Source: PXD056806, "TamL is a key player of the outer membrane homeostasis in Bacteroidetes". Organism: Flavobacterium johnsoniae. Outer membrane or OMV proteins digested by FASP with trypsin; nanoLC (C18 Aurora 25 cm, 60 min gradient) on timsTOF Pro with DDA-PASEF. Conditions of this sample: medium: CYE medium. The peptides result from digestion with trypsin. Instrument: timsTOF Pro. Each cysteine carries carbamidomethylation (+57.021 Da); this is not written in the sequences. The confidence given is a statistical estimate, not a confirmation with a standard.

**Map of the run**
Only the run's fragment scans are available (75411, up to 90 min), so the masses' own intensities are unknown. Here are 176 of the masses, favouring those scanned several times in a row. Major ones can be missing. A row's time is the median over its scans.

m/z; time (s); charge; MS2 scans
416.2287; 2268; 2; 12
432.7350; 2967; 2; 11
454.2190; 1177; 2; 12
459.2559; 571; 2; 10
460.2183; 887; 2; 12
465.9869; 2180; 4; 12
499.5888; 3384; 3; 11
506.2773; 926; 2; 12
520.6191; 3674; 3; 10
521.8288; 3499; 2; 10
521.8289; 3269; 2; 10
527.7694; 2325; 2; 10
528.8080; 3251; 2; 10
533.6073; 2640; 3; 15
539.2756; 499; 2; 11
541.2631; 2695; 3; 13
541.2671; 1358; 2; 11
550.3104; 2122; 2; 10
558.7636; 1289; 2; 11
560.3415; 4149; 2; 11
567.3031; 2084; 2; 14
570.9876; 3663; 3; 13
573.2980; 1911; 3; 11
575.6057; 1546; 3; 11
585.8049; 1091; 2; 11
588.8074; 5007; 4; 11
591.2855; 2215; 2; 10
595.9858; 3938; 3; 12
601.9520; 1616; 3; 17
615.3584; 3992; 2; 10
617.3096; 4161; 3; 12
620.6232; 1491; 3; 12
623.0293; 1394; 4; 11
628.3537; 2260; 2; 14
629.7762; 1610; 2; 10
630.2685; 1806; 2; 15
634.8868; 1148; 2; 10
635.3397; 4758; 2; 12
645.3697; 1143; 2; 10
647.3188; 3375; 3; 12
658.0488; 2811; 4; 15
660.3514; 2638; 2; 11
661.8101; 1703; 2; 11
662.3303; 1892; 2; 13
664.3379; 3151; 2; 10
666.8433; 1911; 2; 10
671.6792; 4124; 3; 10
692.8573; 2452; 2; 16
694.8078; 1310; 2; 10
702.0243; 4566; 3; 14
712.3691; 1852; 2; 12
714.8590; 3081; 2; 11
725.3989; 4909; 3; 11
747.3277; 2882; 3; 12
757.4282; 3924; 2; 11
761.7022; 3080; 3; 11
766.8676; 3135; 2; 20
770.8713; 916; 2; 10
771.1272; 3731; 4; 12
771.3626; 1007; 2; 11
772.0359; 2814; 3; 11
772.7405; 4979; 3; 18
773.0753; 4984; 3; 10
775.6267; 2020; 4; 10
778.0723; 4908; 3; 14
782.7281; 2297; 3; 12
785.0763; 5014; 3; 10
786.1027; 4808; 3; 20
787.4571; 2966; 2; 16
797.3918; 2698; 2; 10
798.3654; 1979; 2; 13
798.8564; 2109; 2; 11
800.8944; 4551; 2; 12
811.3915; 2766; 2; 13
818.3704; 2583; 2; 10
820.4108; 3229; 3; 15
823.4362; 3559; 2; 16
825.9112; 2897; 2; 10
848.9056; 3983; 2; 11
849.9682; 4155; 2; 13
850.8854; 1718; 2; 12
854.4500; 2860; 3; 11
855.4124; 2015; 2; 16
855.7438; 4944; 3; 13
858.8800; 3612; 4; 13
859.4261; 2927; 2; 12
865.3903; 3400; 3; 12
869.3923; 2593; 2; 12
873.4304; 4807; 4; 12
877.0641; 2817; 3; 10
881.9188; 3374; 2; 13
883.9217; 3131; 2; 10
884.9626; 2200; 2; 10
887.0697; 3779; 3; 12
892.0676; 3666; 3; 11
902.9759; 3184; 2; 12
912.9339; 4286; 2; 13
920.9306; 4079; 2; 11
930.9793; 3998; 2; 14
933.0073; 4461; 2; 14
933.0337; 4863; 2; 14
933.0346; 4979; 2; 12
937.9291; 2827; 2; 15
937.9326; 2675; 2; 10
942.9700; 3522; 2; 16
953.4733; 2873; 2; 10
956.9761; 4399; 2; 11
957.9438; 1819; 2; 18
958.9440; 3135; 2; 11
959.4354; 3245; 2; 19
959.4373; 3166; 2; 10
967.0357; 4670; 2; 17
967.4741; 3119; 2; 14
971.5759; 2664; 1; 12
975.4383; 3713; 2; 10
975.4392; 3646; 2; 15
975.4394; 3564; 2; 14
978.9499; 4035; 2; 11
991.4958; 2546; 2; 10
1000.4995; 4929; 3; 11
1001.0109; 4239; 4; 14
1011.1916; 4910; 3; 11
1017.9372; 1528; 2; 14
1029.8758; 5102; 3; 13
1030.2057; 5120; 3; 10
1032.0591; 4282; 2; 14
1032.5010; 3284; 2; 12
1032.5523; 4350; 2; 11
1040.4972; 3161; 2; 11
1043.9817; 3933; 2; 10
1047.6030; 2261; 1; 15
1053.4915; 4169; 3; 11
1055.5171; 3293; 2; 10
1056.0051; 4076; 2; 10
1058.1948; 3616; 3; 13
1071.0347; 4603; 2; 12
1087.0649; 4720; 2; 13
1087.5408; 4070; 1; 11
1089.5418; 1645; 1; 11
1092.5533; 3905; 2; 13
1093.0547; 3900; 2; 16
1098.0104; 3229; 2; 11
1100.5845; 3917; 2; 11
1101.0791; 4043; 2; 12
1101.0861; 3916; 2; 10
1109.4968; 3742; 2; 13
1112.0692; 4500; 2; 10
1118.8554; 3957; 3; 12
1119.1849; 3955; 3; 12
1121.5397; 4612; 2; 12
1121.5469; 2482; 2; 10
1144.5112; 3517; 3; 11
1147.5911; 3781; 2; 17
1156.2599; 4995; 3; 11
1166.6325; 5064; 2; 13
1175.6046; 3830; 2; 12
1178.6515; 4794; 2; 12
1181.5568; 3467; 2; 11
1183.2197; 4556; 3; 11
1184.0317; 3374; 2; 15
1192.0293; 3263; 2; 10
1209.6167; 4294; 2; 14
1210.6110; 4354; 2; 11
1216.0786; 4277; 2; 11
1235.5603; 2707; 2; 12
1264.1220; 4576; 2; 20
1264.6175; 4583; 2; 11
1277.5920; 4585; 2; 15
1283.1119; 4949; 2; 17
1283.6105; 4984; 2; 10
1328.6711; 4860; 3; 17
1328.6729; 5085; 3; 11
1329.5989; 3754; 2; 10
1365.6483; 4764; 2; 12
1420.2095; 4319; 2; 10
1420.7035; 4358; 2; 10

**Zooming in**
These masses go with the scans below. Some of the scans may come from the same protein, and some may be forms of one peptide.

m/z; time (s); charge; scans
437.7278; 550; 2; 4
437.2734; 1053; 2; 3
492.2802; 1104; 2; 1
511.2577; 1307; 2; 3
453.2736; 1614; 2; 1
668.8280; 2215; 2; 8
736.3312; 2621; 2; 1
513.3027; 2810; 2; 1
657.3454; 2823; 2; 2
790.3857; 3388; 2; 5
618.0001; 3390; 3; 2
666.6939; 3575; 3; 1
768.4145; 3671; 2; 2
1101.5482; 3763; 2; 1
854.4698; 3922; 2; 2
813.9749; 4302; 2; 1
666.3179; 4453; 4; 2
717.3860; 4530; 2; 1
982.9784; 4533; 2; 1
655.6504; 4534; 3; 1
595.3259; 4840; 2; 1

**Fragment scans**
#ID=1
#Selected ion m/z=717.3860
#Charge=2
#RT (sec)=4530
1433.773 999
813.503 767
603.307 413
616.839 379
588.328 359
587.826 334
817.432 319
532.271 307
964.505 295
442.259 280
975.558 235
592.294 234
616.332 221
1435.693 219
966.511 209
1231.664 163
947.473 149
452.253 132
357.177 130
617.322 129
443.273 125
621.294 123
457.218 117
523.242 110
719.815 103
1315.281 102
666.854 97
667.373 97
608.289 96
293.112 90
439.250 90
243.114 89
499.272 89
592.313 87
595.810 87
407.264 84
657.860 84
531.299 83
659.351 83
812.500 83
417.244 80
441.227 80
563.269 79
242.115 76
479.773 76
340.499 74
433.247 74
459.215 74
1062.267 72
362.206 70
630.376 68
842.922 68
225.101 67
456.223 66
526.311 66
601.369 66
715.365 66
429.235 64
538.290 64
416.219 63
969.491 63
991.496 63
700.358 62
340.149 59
Identified fragments:
242.115	b(3)-H2O
357.177	b(4)
362.206	internal LFT
417.244	y(3)
452.253	b(5)-H2O
532.271	y(4)
587.826	y(10)^2
588.328	y(10)^2+i
603.307	y(5)
616.332	y(11)^2
617.322	b(6)
657.860	y(12)-H2O^2
666.854	y(12)^2
700.358	b(7)-H2O
817.432	y(7)
947.473	y(8)-NH3
964.505	y(8)
1231.664	y(11)
Peptide matches:
#1 TTGPLFTLADIER | 0.99
From: YkgJ family cysteine cluster protein (SAMN05444388_1113, A0A1M5T644)

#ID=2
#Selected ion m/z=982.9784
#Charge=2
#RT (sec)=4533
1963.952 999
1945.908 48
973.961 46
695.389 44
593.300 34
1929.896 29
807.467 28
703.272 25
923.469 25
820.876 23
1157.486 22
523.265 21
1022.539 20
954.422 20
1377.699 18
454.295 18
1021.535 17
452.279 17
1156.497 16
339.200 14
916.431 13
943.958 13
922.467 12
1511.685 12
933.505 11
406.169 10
Identified fragments:
593.300	y(5)
703.272	b(6)
922.467	y(8)
973.961	p-H2O^2
1021.535	y(9)
1022.539	y(9)+i
1377.699	y(12)
Peptide matches:
#1 NWDTADQLVESINGFQK | 0.90
From: Cytochrome c assembly protein (Fjoh_2951, A5FFP0)

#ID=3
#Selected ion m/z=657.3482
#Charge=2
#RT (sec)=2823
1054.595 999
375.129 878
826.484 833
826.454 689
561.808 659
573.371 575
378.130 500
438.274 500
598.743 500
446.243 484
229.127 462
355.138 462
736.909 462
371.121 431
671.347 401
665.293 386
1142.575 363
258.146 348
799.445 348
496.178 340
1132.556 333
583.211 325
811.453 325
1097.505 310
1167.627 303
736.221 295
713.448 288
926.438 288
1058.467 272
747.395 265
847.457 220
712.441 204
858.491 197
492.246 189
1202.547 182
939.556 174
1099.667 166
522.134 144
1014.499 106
Identified fragments:
258.146	y(2)-NH3
375.129	b(3)
438.274	internal PNLI
712.441	y(6)
826.484	y(7)
926.438	b(8)
939.556	y(8)
1054.595	y(9)
Peptide matches:
#1 MQDINPNLIQK | 0.99
From: Regulatory protein, Fis family (SAMN05444388_10148, A0A1M5FQ55)

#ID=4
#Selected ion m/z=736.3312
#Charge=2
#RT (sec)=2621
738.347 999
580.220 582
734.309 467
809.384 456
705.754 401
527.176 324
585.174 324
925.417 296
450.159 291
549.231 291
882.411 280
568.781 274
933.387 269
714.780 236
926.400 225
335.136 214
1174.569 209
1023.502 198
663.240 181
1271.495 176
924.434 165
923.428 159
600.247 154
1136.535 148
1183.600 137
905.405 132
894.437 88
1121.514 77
Identified fragments:
335.136	internal GYN
450.159	b(4)
549.231	b(5)
568.781	y(10)^2
734.309	b(7)
738.347	y(6)
809.384	y(7)
905.405	y(8)-H2O
923.428	y(8)
924.434	y(8)+i
1136.535	y(10)
Peptide matches:
#1 N(+0.98)GYNVNAEESAFR | 0.55
From: Putative metalloprotease (SAMN05444388_103210, A0A1M5KTU8), if the peptide is right

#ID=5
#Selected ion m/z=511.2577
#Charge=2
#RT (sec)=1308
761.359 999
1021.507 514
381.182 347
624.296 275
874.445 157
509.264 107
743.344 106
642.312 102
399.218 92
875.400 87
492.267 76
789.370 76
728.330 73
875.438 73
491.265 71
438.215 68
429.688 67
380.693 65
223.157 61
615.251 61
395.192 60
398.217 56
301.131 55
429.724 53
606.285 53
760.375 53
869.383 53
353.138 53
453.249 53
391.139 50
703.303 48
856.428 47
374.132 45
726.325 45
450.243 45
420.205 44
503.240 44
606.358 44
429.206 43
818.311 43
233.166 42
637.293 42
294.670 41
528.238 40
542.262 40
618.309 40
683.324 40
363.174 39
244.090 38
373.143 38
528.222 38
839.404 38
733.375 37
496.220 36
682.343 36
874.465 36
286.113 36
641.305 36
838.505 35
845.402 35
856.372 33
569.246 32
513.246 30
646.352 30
Identified fragments:
233.166	a(2)
381.182	y(6)^2
398.217	b(3)
429.206	b(7)-H2O^2
429.688	b(7)-NH3^2
491.265	y(4)-H2O
509.264	y(4)
513.246	b(4)
528.222	internal HDQF
606.285	y(5)-H2O
624.296	y(5)
641.305	b(5)
743.344	y(6)-H2O
761.359	y(6)
856.428	y(7)-H2O
874.445	y(7)
875.400	b(7)
1021.507	p
Peptide matches:
#1 FLHDQFSK | 0.99
From: Phosphatidylglycerol--prolipoprotein diacylglyceryl transferase (lgt, A0A1M7C0U2)

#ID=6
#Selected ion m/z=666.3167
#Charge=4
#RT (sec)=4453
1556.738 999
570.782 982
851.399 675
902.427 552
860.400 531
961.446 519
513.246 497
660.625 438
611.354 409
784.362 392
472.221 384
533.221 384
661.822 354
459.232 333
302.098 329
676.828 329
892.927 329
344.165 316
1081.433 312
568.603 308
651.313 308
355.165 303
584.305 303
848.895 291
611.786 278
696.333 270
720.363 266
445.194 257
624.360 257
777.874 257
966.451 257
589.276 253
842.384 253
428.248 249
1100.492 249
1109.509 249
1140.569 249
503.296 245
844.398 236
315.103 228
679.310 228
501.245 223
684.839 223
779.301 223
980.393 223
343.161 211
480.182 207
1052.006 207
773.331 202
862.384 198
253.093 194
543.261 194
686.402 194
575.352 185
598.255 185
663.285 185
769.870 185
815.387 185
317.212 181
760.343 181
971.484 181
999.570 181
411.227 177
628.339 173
Identified fragments:
302.098	internal DAD
343.161	internal VQD
411.227	b(4)-NH3
428.248	b(4)
570.782	y(9)^2
611.354	y(5)
661.822	p-H2O^4
684.839	y(11)^2
720.363	y(12)^2
777.874	y(13)^2
842.384	b(8)-H2O
851.399	y(14)^2
860.400	b(8)
892.927	y(15)-H2O^2
961.446	b(9)
966.451	y(16)^2
1109.509	y(19)-NH3^2
1140.569	y(9)
Peptide matches:
#1 VTVQDSTETFDADIFMNHVLDHK | 0.90
From: Cytochrome c assembly protein (Fjoh_2951, A5FFP0)

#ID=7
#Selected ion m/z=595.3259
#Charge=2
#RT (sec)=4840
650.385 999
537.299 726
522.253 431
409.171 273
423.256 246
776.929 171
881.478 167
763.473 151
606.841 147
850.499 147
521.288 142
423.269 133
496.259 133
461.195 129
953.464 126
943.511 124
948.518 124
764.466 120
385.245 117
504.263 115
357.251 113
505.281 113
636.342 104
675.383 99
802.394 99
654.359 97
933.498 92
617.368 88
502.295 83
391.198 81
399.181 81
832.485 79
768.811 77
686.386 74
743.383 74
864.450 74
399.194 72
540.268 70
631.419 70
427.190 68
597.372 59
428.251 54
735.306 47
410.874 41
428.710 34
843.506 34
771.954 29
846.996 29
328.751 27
Identified fragments:
391.198	internal NIY
409.171	b(4)-H2O
423.256	y(3)
427.190	b(4)
428.251	internal SLLN
522.253	b(5)-H2O
537.299	y(4)
540.268	b(5)
650.385	y(5)
763.473	y(6)
832.485	y(7)-H2O
850.499	y(7)
948.518	y(8)-NH3
Peptide matches:
#1 (-17.03)-QLDSLLNIYK | 0.99
From: Cytochrome c assembly protein (Fjoh_2951, A5FFP0)

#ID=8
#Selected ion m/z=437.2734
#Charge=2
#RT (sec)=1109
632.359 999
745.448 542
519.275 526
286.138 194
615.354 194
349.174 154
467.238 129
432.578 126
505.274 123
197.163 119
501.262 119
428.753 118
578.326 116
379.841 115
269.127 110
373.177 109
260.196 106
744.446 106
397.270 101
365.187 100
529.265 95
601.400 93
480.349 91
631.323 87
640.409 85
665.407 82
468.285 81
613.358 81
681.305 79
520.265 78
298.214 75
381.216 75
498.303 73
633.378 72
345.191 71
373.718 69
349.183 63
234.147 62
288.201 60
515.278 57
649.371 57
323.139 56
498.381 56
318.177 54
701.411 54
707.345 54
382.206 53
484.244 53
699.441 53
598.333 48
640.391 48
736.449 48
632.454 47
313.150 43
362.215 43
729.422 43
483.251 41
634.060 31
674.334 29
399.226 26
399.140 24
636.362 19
Identified fragments:
234.147	y(2)
286.138	internal GID
349.174	y(3)
373.177	internal GIDS
399.226	internal IGID
428.753	p-NH3^2
501.262	y(5)-H2O
519.275	y(5)
632.359	y(6)
640.409	b(6)
745.448	y(7)
Peptide matches:
#1 KIIGIDSK | 0.95
From: Cytochrome c assembly protein (Fjoh_2951, A5FFP0)

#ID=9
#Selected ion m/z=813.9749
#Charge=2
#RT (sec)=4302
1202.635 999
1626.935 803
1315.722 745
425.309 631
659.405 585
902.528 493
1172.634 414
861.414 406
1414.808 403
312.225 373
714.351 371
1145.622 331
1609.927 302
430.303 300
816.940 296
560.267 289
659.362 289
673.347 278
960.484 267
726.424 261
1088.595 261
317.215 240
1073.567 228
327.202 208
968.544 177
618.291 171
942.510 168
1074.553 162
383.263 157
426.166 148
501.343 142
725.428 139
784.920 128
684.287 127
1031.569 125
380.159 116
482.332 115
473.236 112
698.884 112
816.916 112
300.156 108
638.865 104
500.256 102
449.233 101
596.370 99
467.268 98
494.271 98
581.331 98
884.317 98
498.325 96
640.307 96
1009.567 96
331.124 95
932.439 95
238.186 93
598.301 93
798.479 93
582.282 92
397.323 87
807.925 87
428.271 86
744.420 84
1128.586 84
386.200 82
Identified fragments:
312.225	b(3)
317.215	y(3)
327.202	internal VLGG
331.124	internal GGES
425.309	b(4)
430.303	y(4)
482.332	b(5)
501.343	y(5)
596.370	b(7)
659.405	y(7)
698.884	y(16)-H2O^2
725.428	b(8)
798.479	y(9)-NH3
902.528	y(10)
968.544	b(11)
1031.569	y(11)
1088.595	y(12)
1128.586	y(13)-NH3
1145.622	y(13)
1202.635	y(14)
1315.722	y(15)
1414.808	y(16)
1626.935	p
Peptide matches:
#1 LVVLGGGESGVGTAILGK | 0.99
From: UDP-N-acetylmuramoylalanine--D-glutamate ligase (murD, A5FIY1)

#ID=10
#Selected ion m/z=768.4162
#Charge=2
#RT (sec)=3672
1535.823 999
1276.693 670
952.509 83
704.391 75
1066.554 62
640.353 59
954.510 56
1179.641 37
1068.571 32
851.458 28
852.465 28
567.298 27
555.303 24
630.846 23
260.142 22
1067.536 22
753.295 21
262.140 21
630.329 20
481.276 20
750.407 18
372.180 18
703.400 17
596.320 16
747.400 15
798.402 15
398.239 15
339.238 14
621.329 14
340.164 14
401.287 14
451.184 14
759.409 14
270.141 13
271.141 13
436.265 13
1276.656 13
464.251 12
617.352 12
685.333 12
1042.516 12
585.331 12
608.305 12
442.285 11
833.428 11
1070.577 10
Identified fragments:
260.142	b(2)
339.238	internal KPI
340.164	b(3)-NH3
401.287	y(3)
451.184	internal FSSE
567.298	b(5)-NH3
617.352	y(5)
630.329	y(11)-NH3^2
704.391	y(6)
759.409	p-H2O^2
851.458	y(7)
852.465	y(7)+i
952.509	y(8)
1066.554	y(9)
1179.641	y(10)
1276.693	y(11)
1535.823	p
Peptide matches:
#1 MKPINTFSSELLR | 0.99
From: Cytochrome c assembly protein (Fjoh_2951, A5FFP0)

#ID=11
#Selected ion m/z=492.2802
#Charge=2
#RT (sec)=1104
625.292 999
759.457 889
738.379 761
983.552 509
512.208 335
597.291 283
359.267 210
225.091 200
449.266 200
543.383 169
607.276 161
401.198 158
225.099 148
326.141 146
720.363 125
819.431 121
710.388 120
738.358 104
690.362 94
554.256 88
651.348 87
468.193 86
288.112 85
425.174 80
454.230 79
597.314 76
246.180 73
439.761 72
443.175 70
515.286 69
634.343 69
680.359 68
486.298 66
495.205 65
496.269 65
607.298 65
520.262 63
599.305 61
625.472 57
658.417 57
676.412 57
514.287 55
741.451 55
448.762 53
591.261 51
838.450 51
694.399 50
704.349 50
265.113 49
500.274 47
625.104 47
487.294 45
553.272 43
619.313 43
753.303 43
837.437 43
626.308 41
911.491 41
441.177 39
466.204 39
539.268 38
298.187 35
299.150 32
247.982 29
Identified fragments:
225.099	b(2)
246.180	y(2)
326.141	b(3)
359.267	y(3)
425.174	internal HTDA
439.761	y(8)-H2O^2
441.177	b(4)
448.762	y(8)^2
512.208	b(5)
543.383	y(5)
607.276	b(6)-H2O
625.292	b(6)
658.417	y(6)
720.363	b(7)-H2O
738.379	b(7)
741.451	y(7)-H2O
759.457	y(7)
819.431	b(8)-H2O
837.437	b(8)
983.552	p
Peptide matches:
#1 SHTDALIVK | 0.99
From: Cytochrome c assembly protein (Fjoh_2951, A5FFP0)

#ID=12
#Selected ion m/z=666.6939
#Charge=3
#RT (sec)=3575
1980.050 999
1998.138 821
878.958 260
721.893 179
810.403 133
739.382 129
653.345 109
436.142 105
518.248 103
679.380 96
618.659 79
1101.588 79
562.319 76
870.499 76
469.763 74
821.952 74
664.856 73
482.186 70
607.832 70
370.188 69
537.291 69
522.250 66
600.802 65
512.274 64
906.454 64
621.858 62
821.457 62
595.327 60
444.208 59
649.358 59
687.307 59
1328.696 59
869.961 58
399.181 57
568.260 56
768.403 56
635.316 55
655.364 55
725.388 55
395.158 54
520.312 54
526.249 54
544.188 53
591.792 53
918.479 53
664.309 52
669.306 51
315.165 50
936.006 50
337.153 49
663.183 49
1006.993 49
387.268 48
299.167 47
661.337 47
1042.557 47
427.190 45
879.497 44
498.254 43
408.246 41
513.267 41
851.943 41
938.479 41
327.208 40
Identified fragments:
370.188	y(7)^2
427.190	b(4)-NH3
444.208	b(4)
469.763	y(9)^2
607.832	y(11)^2
653.345	b(6)-NH3
664.856	y(12)^2
739.382	y(7)
810.403	y(8)
821.457	y(15)^2
821.952	y(15)^2+i
869.961	y(16)-H2O^2
878.958	y(16)^2
879.497	b(8)-H2O
1042.557	b(9)-H2O
1101.588	y(10)
1328.696	y(12)
Peptide matches:
#1 QLDSLLNIYKAPESHAAK | 0.99
From: Cytochrome c assembly protein (Fjoh_2951, A5FFP0)

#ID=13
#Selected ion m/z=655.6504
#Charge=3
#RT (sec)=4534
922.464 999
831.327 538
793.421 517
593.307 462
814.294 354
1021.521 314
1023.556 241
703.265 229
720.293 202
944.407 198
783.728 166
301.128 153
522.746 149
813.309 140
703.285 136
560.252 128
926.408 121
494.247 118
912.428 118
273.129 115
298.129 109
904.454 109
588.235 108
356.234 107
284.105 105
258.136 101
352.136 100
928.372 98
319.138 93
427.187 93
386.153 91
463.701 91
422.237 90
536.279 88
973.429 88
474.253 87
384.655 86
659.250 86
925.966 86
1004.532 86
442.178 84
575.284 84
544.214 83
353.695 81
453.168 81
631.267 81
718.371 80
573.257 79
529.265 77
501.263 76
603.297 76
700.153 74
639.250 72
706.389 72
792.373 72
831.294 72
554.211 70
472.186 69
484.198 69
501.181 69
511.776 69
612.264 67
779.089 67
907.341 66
Same neutral mass as scan 2, in a different charge state and at about the same time. Shared peaks include scan 2's b(6), y(5), y(8) and y(9).
Identified fragments:
284.105	b(2)-NH3
301.128	b(2)
319.138	internal NGF
353.695	y(6)^2
422.237	y(3)
588.235	b(5)
593.307	y(5)
703.265	b(6)
706.389	y(6)
793.421	y(7)
813.309	b(7)-H2O
814.294	b(7)-NH3
831.327	b(7)
904.454	y(8)-H2O
922.464	y(8)
925.966	y(16)^2
926.408	b(8)-H2O
944.407	b(8)
1021.521	y(9)
Peptide matches:
#1 NWDTADQLVESINGFQK | 0.98
From: Cytochrome c assembly protein (Fjoh_2951, A5FFP0)

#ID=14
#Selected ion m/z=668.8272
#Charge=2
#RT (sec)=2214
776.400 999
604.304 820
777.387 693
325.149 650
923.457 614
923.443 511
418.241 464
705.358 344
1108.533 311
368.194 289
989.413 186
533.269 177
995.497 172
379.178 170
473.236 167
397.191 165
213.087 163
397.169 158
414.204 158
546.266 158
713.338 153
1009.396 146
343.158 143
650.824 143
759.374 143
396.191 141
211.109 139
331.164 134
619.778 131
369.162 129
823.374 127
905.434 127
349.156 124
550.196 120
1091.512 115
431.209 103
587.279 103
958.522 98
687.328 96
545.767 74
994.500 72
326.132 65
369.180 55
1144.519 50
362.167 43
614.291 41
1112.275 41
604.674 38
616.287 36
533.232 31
Identified fragments:
211.109	b(2)-H2O
325.149	b(3)-H2O
326.132	b(3)-NH3
343.158	b(3)
396.191	b(4)-H2O
397.169	b(4)-NH3
414.204	b(4)
418.241	y(4)
533.269	y(5)
545.767	y(11)-H2O^2
546.266	y(11)-NH3^2
587.279	y(6)-NH3
604.304	y(6)
614.291	b(6)-H2O
705.358	y(7)
759.374	y(8)-NH3
776.400	y(8)
905.434	y(9)-H2O
923.457	y(9)
994.500	y(10)
1091.512	y(11)-NH3
1108.533	y(11)
1144.519	b(12)-H2O
Peptide matches:
#1 EVNAFATADGSVR | 0.99
From: Putative metalloprotease (SAMN05444388_103210, A0A1M5KTU8)

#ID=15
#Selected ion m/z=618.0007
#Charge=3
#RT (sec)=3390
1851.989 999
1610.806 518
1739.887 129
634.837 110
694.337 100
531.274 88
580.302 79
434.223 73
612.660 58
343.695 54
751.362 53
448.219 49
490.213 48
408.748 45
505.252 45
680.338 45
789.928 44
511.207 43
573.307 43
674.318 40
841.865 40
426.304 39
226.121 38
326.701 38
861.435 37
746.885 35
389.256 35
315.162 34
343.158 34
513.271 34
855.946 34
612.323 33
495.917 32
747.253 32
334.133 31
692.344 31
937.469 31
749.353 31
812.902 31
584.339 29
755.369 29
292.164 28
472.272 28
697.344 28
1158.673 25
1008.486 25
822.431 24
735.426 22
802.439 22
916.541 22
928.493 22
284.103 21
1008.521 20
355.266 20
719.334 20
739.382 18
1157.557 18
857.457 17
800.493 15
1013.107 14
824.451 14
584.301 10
Identified fragments:
343.158	internal LND
355.266	b(3)
434.223	y(4)
513.271	y(5)-H2O
531.274	y(5)
580.302	y(15)^3
584.339	b(5)
612.323	p-NH3^3
612.660	p-NH3^3+i
634.837	y(11)^2
692.344	y(12)^2
694.337	y(6)
749.353	y(13)^2
822.431	y(7)
861.435	y(15)-NH3^2
937.469	y(8)
1008.486	y(9)
1158.673	b(10)
1610.806	y(14)
1851.989	p
Peptide matches:
#1 IKLNDFIADKYPGTEK | 0.99
From: Cytochrome c assembly protein (Fjoh_2951, A5FFP0)

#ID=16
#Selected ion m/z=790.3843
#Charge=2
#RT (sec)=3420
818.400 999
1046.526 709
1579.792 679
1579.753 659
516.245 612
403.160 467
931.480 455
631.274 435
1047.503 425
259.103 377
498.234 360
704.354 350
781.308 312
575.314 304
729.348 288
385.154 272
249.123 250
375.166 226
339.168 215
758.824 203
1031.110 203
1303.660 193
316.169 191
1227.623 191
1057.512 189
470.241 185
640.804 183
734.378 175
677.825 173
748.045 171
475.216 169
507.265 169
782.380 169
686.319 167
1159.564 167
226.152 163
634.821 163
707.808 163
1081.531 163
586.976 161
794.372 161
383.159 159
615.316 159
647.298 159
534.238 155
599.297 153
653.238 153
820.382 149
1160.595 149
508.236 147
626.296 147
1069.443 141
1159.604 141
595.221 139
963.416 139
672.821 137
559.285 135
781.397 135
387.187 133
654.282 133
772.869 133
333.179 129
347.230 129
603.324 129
Identified fragments:
249.123	a(2)
259.103	b(2)-H2O
347.230	y(3)
403.160	b(4)-H2O
516.245	b(5)-H2O
575.314	y(5)
631.274	b(6)-H2O
704.354	y(6)
818.400	y(7)
931.480	y(8)
1046.526	y(9)
1159.604	y(10)
1303.660	y(12)
1579.753	p
Peptide matches:
#1 EFGSLDINENNSLK | 0.99
From: TIGR02453 family protein (Fjoh_0215, A5FNG1)

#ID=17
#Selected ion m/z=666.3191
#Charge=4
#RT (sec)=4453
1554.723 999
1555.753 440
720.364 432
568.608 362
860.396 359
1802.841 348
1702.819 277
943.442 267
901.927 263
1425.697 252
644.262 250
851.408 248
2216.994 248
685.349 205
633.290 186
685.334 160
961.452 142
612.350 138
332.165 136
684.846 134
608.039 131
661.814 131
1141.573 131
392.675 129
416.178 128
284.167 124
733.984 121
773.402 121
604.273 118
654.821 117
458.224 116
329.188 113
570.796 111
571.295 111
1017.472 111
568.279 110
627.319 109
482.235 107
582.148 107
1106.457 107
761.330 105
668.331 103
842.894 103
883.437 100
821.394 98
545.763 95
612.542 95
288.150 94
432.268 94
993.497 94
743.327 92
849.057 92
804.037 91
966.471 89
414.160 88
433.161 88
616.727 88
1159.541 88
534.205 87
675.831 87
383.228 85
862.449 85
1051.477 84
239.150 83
Same precursor as scan 6 and at about the same time. Shared peaks include that scan's b(8), b(9), y(9)^2, y(11)^2, y(12)^2, y(14)^2 and y(16)^2.
Identified fragments:
284.167	y(2)
570.796	y(9)^2
571.295	y(9)^2+i
627.319	y(10)^2
661.814	p-H2O^4
675.831	y(11)-H2O^2
684.846	y(11)^2
685.349	y(11)^2+i
720.364	y(12)^2
821.394	y(21)^3
842.894	y(14)-NH3^2
851.408	y(14)^2
860.396	b(8)
862.449	y(7)
901.927	y(15)^2
943.442	b(9)-H2O
961.452	b(9)
966.471	y(16)^2
993.497	y(8)
1051.477	y(18)-H2O^2
1554.723	y(13)
1802.841	y(15)
2216.994	y(19)-H2O
Peptide matches:
#1 VTVQDSTETFDADIFMNHVLDHK | 0.99
From: Cytochrome c assembly protein (Fjoh_2951, A5FFP0)

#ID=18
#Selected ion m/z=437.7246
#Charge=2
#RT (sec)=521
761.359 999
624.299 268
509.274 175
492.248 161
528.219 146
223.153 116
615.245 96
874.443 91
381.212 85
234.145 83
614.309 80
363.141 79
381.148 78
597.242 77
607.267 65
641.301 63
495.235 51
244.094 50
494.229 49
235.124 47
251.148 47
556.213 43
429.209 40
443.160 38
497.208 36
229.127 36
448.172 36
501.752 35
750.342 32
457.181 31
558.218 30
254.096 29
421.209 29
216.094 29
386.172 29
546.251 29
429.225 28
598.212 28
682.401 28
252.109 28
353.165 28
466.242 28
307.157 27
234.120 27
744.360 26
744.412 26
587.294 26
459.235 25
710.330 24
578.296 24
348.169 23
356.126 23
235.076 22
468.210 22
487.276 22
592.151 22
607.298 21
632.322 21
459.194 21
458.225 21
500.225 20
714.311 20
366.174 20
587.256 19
Compared with scan 5, this peptide measures about 147.07 Da lighter. Shared peaks include scan 5's y(4), y(5) and y(6). Shifted by that mass: that scan's b(3) to 251.148 (b(2) here), b(4) to 366.174 (b(3) here), b(5) to 494.229 (b(4) here).
Identified fragments:
223.153	a(2)
234.145	y(2)
244.094	internal DQ
251.148	b(2)
348.169	b(3)-H2O
366.174	b(3)
381.148	internal HDQ
381.212	y(3)
429.209	p-NH3^2
466.242	a(4)
492.248	y(4)-NH3
494.229	b(4)
509.274	y(4)
528.219	internal HDQF
607.267	y(5)-NH3
624.299	y(5)
641.301	b(5)
710.330	b(6)-H2O
761.359	y(6)
874.443	p
Peptide matches:
#1 LHDQFSK | 0.95
From: Phosphatidylglycerol--prolipoprotein diacylglyceryl transferase (lgt, A0A1M7C0U2)

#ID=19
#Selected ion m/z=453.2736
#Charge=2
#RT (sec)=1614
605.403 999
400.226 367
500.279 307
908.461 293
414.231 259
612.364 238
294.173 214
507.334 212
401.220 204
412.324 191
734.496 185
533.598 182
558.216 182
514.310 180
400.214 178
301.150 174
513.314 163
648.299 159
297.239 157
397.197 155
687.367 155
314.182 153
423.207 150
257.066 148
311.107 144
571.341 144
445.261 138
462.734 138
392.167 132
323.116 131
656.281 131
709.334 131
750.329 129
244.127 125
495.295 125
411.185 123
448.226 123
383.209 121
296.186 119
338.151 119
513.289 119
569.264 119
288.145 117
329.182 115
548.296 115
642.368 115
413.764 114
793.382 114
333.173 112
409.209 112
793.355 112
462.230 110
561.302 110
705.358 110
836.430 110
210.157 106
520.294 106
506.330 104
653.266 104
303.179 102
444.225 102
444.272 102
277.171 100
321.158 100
Identified fragments: no assignments
Peptide matches: not identified

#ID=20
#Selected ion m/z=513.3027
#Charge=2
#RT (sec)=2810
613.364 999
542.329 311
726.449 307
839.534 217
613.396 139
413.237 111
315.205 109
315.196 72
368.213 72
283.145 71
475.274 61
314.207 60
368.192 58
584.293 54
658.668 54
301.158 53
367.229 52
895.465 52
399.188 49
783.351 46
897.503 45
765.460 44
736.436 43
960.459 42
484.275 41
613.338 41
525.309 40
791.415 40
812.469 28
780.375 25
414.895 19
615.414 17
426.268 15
Identified fragments:
315.205	y(3)
413.237	b(4)
426.268	internal LLAQ
484.275	b(5)
542.329	y(5)
613.364	y(6)
726.449	y(7)
839.534	y(8)
Peptide matches:
#1 ADLLAQVPAK | 0.99
From: Phosphatidylglycerol--prolipoprotein diacylglyceryl transferase (lgt, A0A1M7C0U2)

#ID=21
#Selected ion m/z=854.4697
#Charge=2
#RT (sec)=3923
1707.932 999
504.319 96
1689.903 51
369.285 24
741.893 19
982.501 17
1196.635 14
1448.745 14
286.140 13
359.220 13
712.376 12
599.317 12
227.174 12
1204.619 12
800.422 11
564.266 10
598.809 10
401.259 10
Identified fragments:
227.174	b(2)
504.319	y(4)
1196.635	y(10)
1204.619	b(11)
1448.745	b(13)
1707.932	p
Peptide matches:
#1 IIGIDSKDQYAPFIK | 0.90
From: Cytochrome c assembly protein (Fjoh_2951, A5FFP0)

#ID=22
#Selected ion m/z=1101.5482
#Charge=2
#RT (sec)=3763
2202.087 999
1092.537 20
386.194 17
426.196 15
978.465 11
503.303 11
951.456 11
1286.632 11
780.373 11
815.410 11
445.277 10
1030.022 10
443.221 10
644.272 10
Identified fragments:
426.196	b(5)-NH3
443.221	b(5)
815.410	b(8)
1092.537	p-H2O^2
2202.087	p
Peptide matches:
#1 GSQIGLQMSGIYNNVYKDSK | 0.60
From: CarboxypepD_reg-like domain-containing protein (Fjoh_4789, A5FAH9), if the peptide is right

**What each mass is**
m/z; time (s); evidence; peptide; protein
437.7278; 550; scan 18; LHDQFSK; lgt
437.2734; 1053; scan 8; KIIGIDSK; Cytochrome c assembly protein (A5FFP0)
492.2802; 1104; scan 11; SHTDALIVK; Cytochrome c assembly protein (A5FFP0)
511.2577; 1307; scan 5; FLHDQFSK; lgt
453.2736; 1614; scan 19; unlabelled; -
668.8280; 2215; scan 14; EVNAFATADGSVR; Putative metalloprotease (A0A1M5KTU8)
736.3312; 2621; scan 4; N(+0.98)GYNVNAEESAFR (uncertain); Putative metalloprotease (A0A1M5KTU8), if the peptide is right
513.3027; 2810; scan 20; ADLLAQVPAK; lgt
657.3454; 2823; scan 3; MQDINPNLIQK; Regulatory protein, Fis family (A0A1M5FQ55)
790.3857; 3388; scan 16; EFGSLDINENNSLK; TIGR02453 family protein (A5FNG1)
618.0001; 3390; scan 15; IKLNDFIADKYPGTEK; Cytochrome c assembly protein (A5FFP0)
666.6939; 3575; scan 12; QLDSLLNIYKAPESHAAK; Cytochrome c assembly protein (A5FFP0)
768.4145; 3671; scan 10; MKPINTFSSELLR; Cytochrome c assembly protein (A5FFP0)
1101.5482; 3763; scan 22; GSQIGLQMSGIYNNVYKDSK (uncertain); CarboxypepD_reg-like domain-containing protein (A5FAH9), if the peptide is right
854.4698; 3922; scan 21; IIGIDSKDQYAPFIK; Cytochrome c assembly protein (A5FFP0)
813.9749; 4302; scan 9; LVVLGGGESGVGTAILGK; murD
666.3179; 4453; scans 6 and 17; VTVQDSTETFDADIFMNHVLDHK; Cytochrome c assembly protein (A5FFP0)
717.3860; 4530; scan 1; TTGPLFTLADIER; YkgJ family cysteine cluster protein (A0A1M5T644)
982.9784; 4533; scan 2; NWDTADQLVESINGFQK; Cytochrome c assembly protein (A5FFP0)
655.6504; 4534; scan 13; NWDTADQLVESINGFQK; Cytochrome c assembly protein (A5FFP0)
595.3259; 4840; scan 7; (-17.03)-QLDSLLNIYK; Cytochrome c assembly protein (A5FFP0)

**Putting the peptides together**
- Scans 2, 6, 7, 8, 10, 11, 12, 13, 15, 17 and 21: 9 peptides of Cytochrome c assembly protein (Fjoh_2951, A5FFP0). These scans cover residues 302-310, 357-372, 381-403, 527-544, 557-569, 613-628 and 728-744 of its 1074 residues.
- Scans 5, 18 and 20: 3 peptides of Phosphatidylglycerol--prolipoprotein diacylglyceryl transferase (lgt, A0A1M7C0U2). These scans cover residues 173-180 and 206-215 of its 310 residues.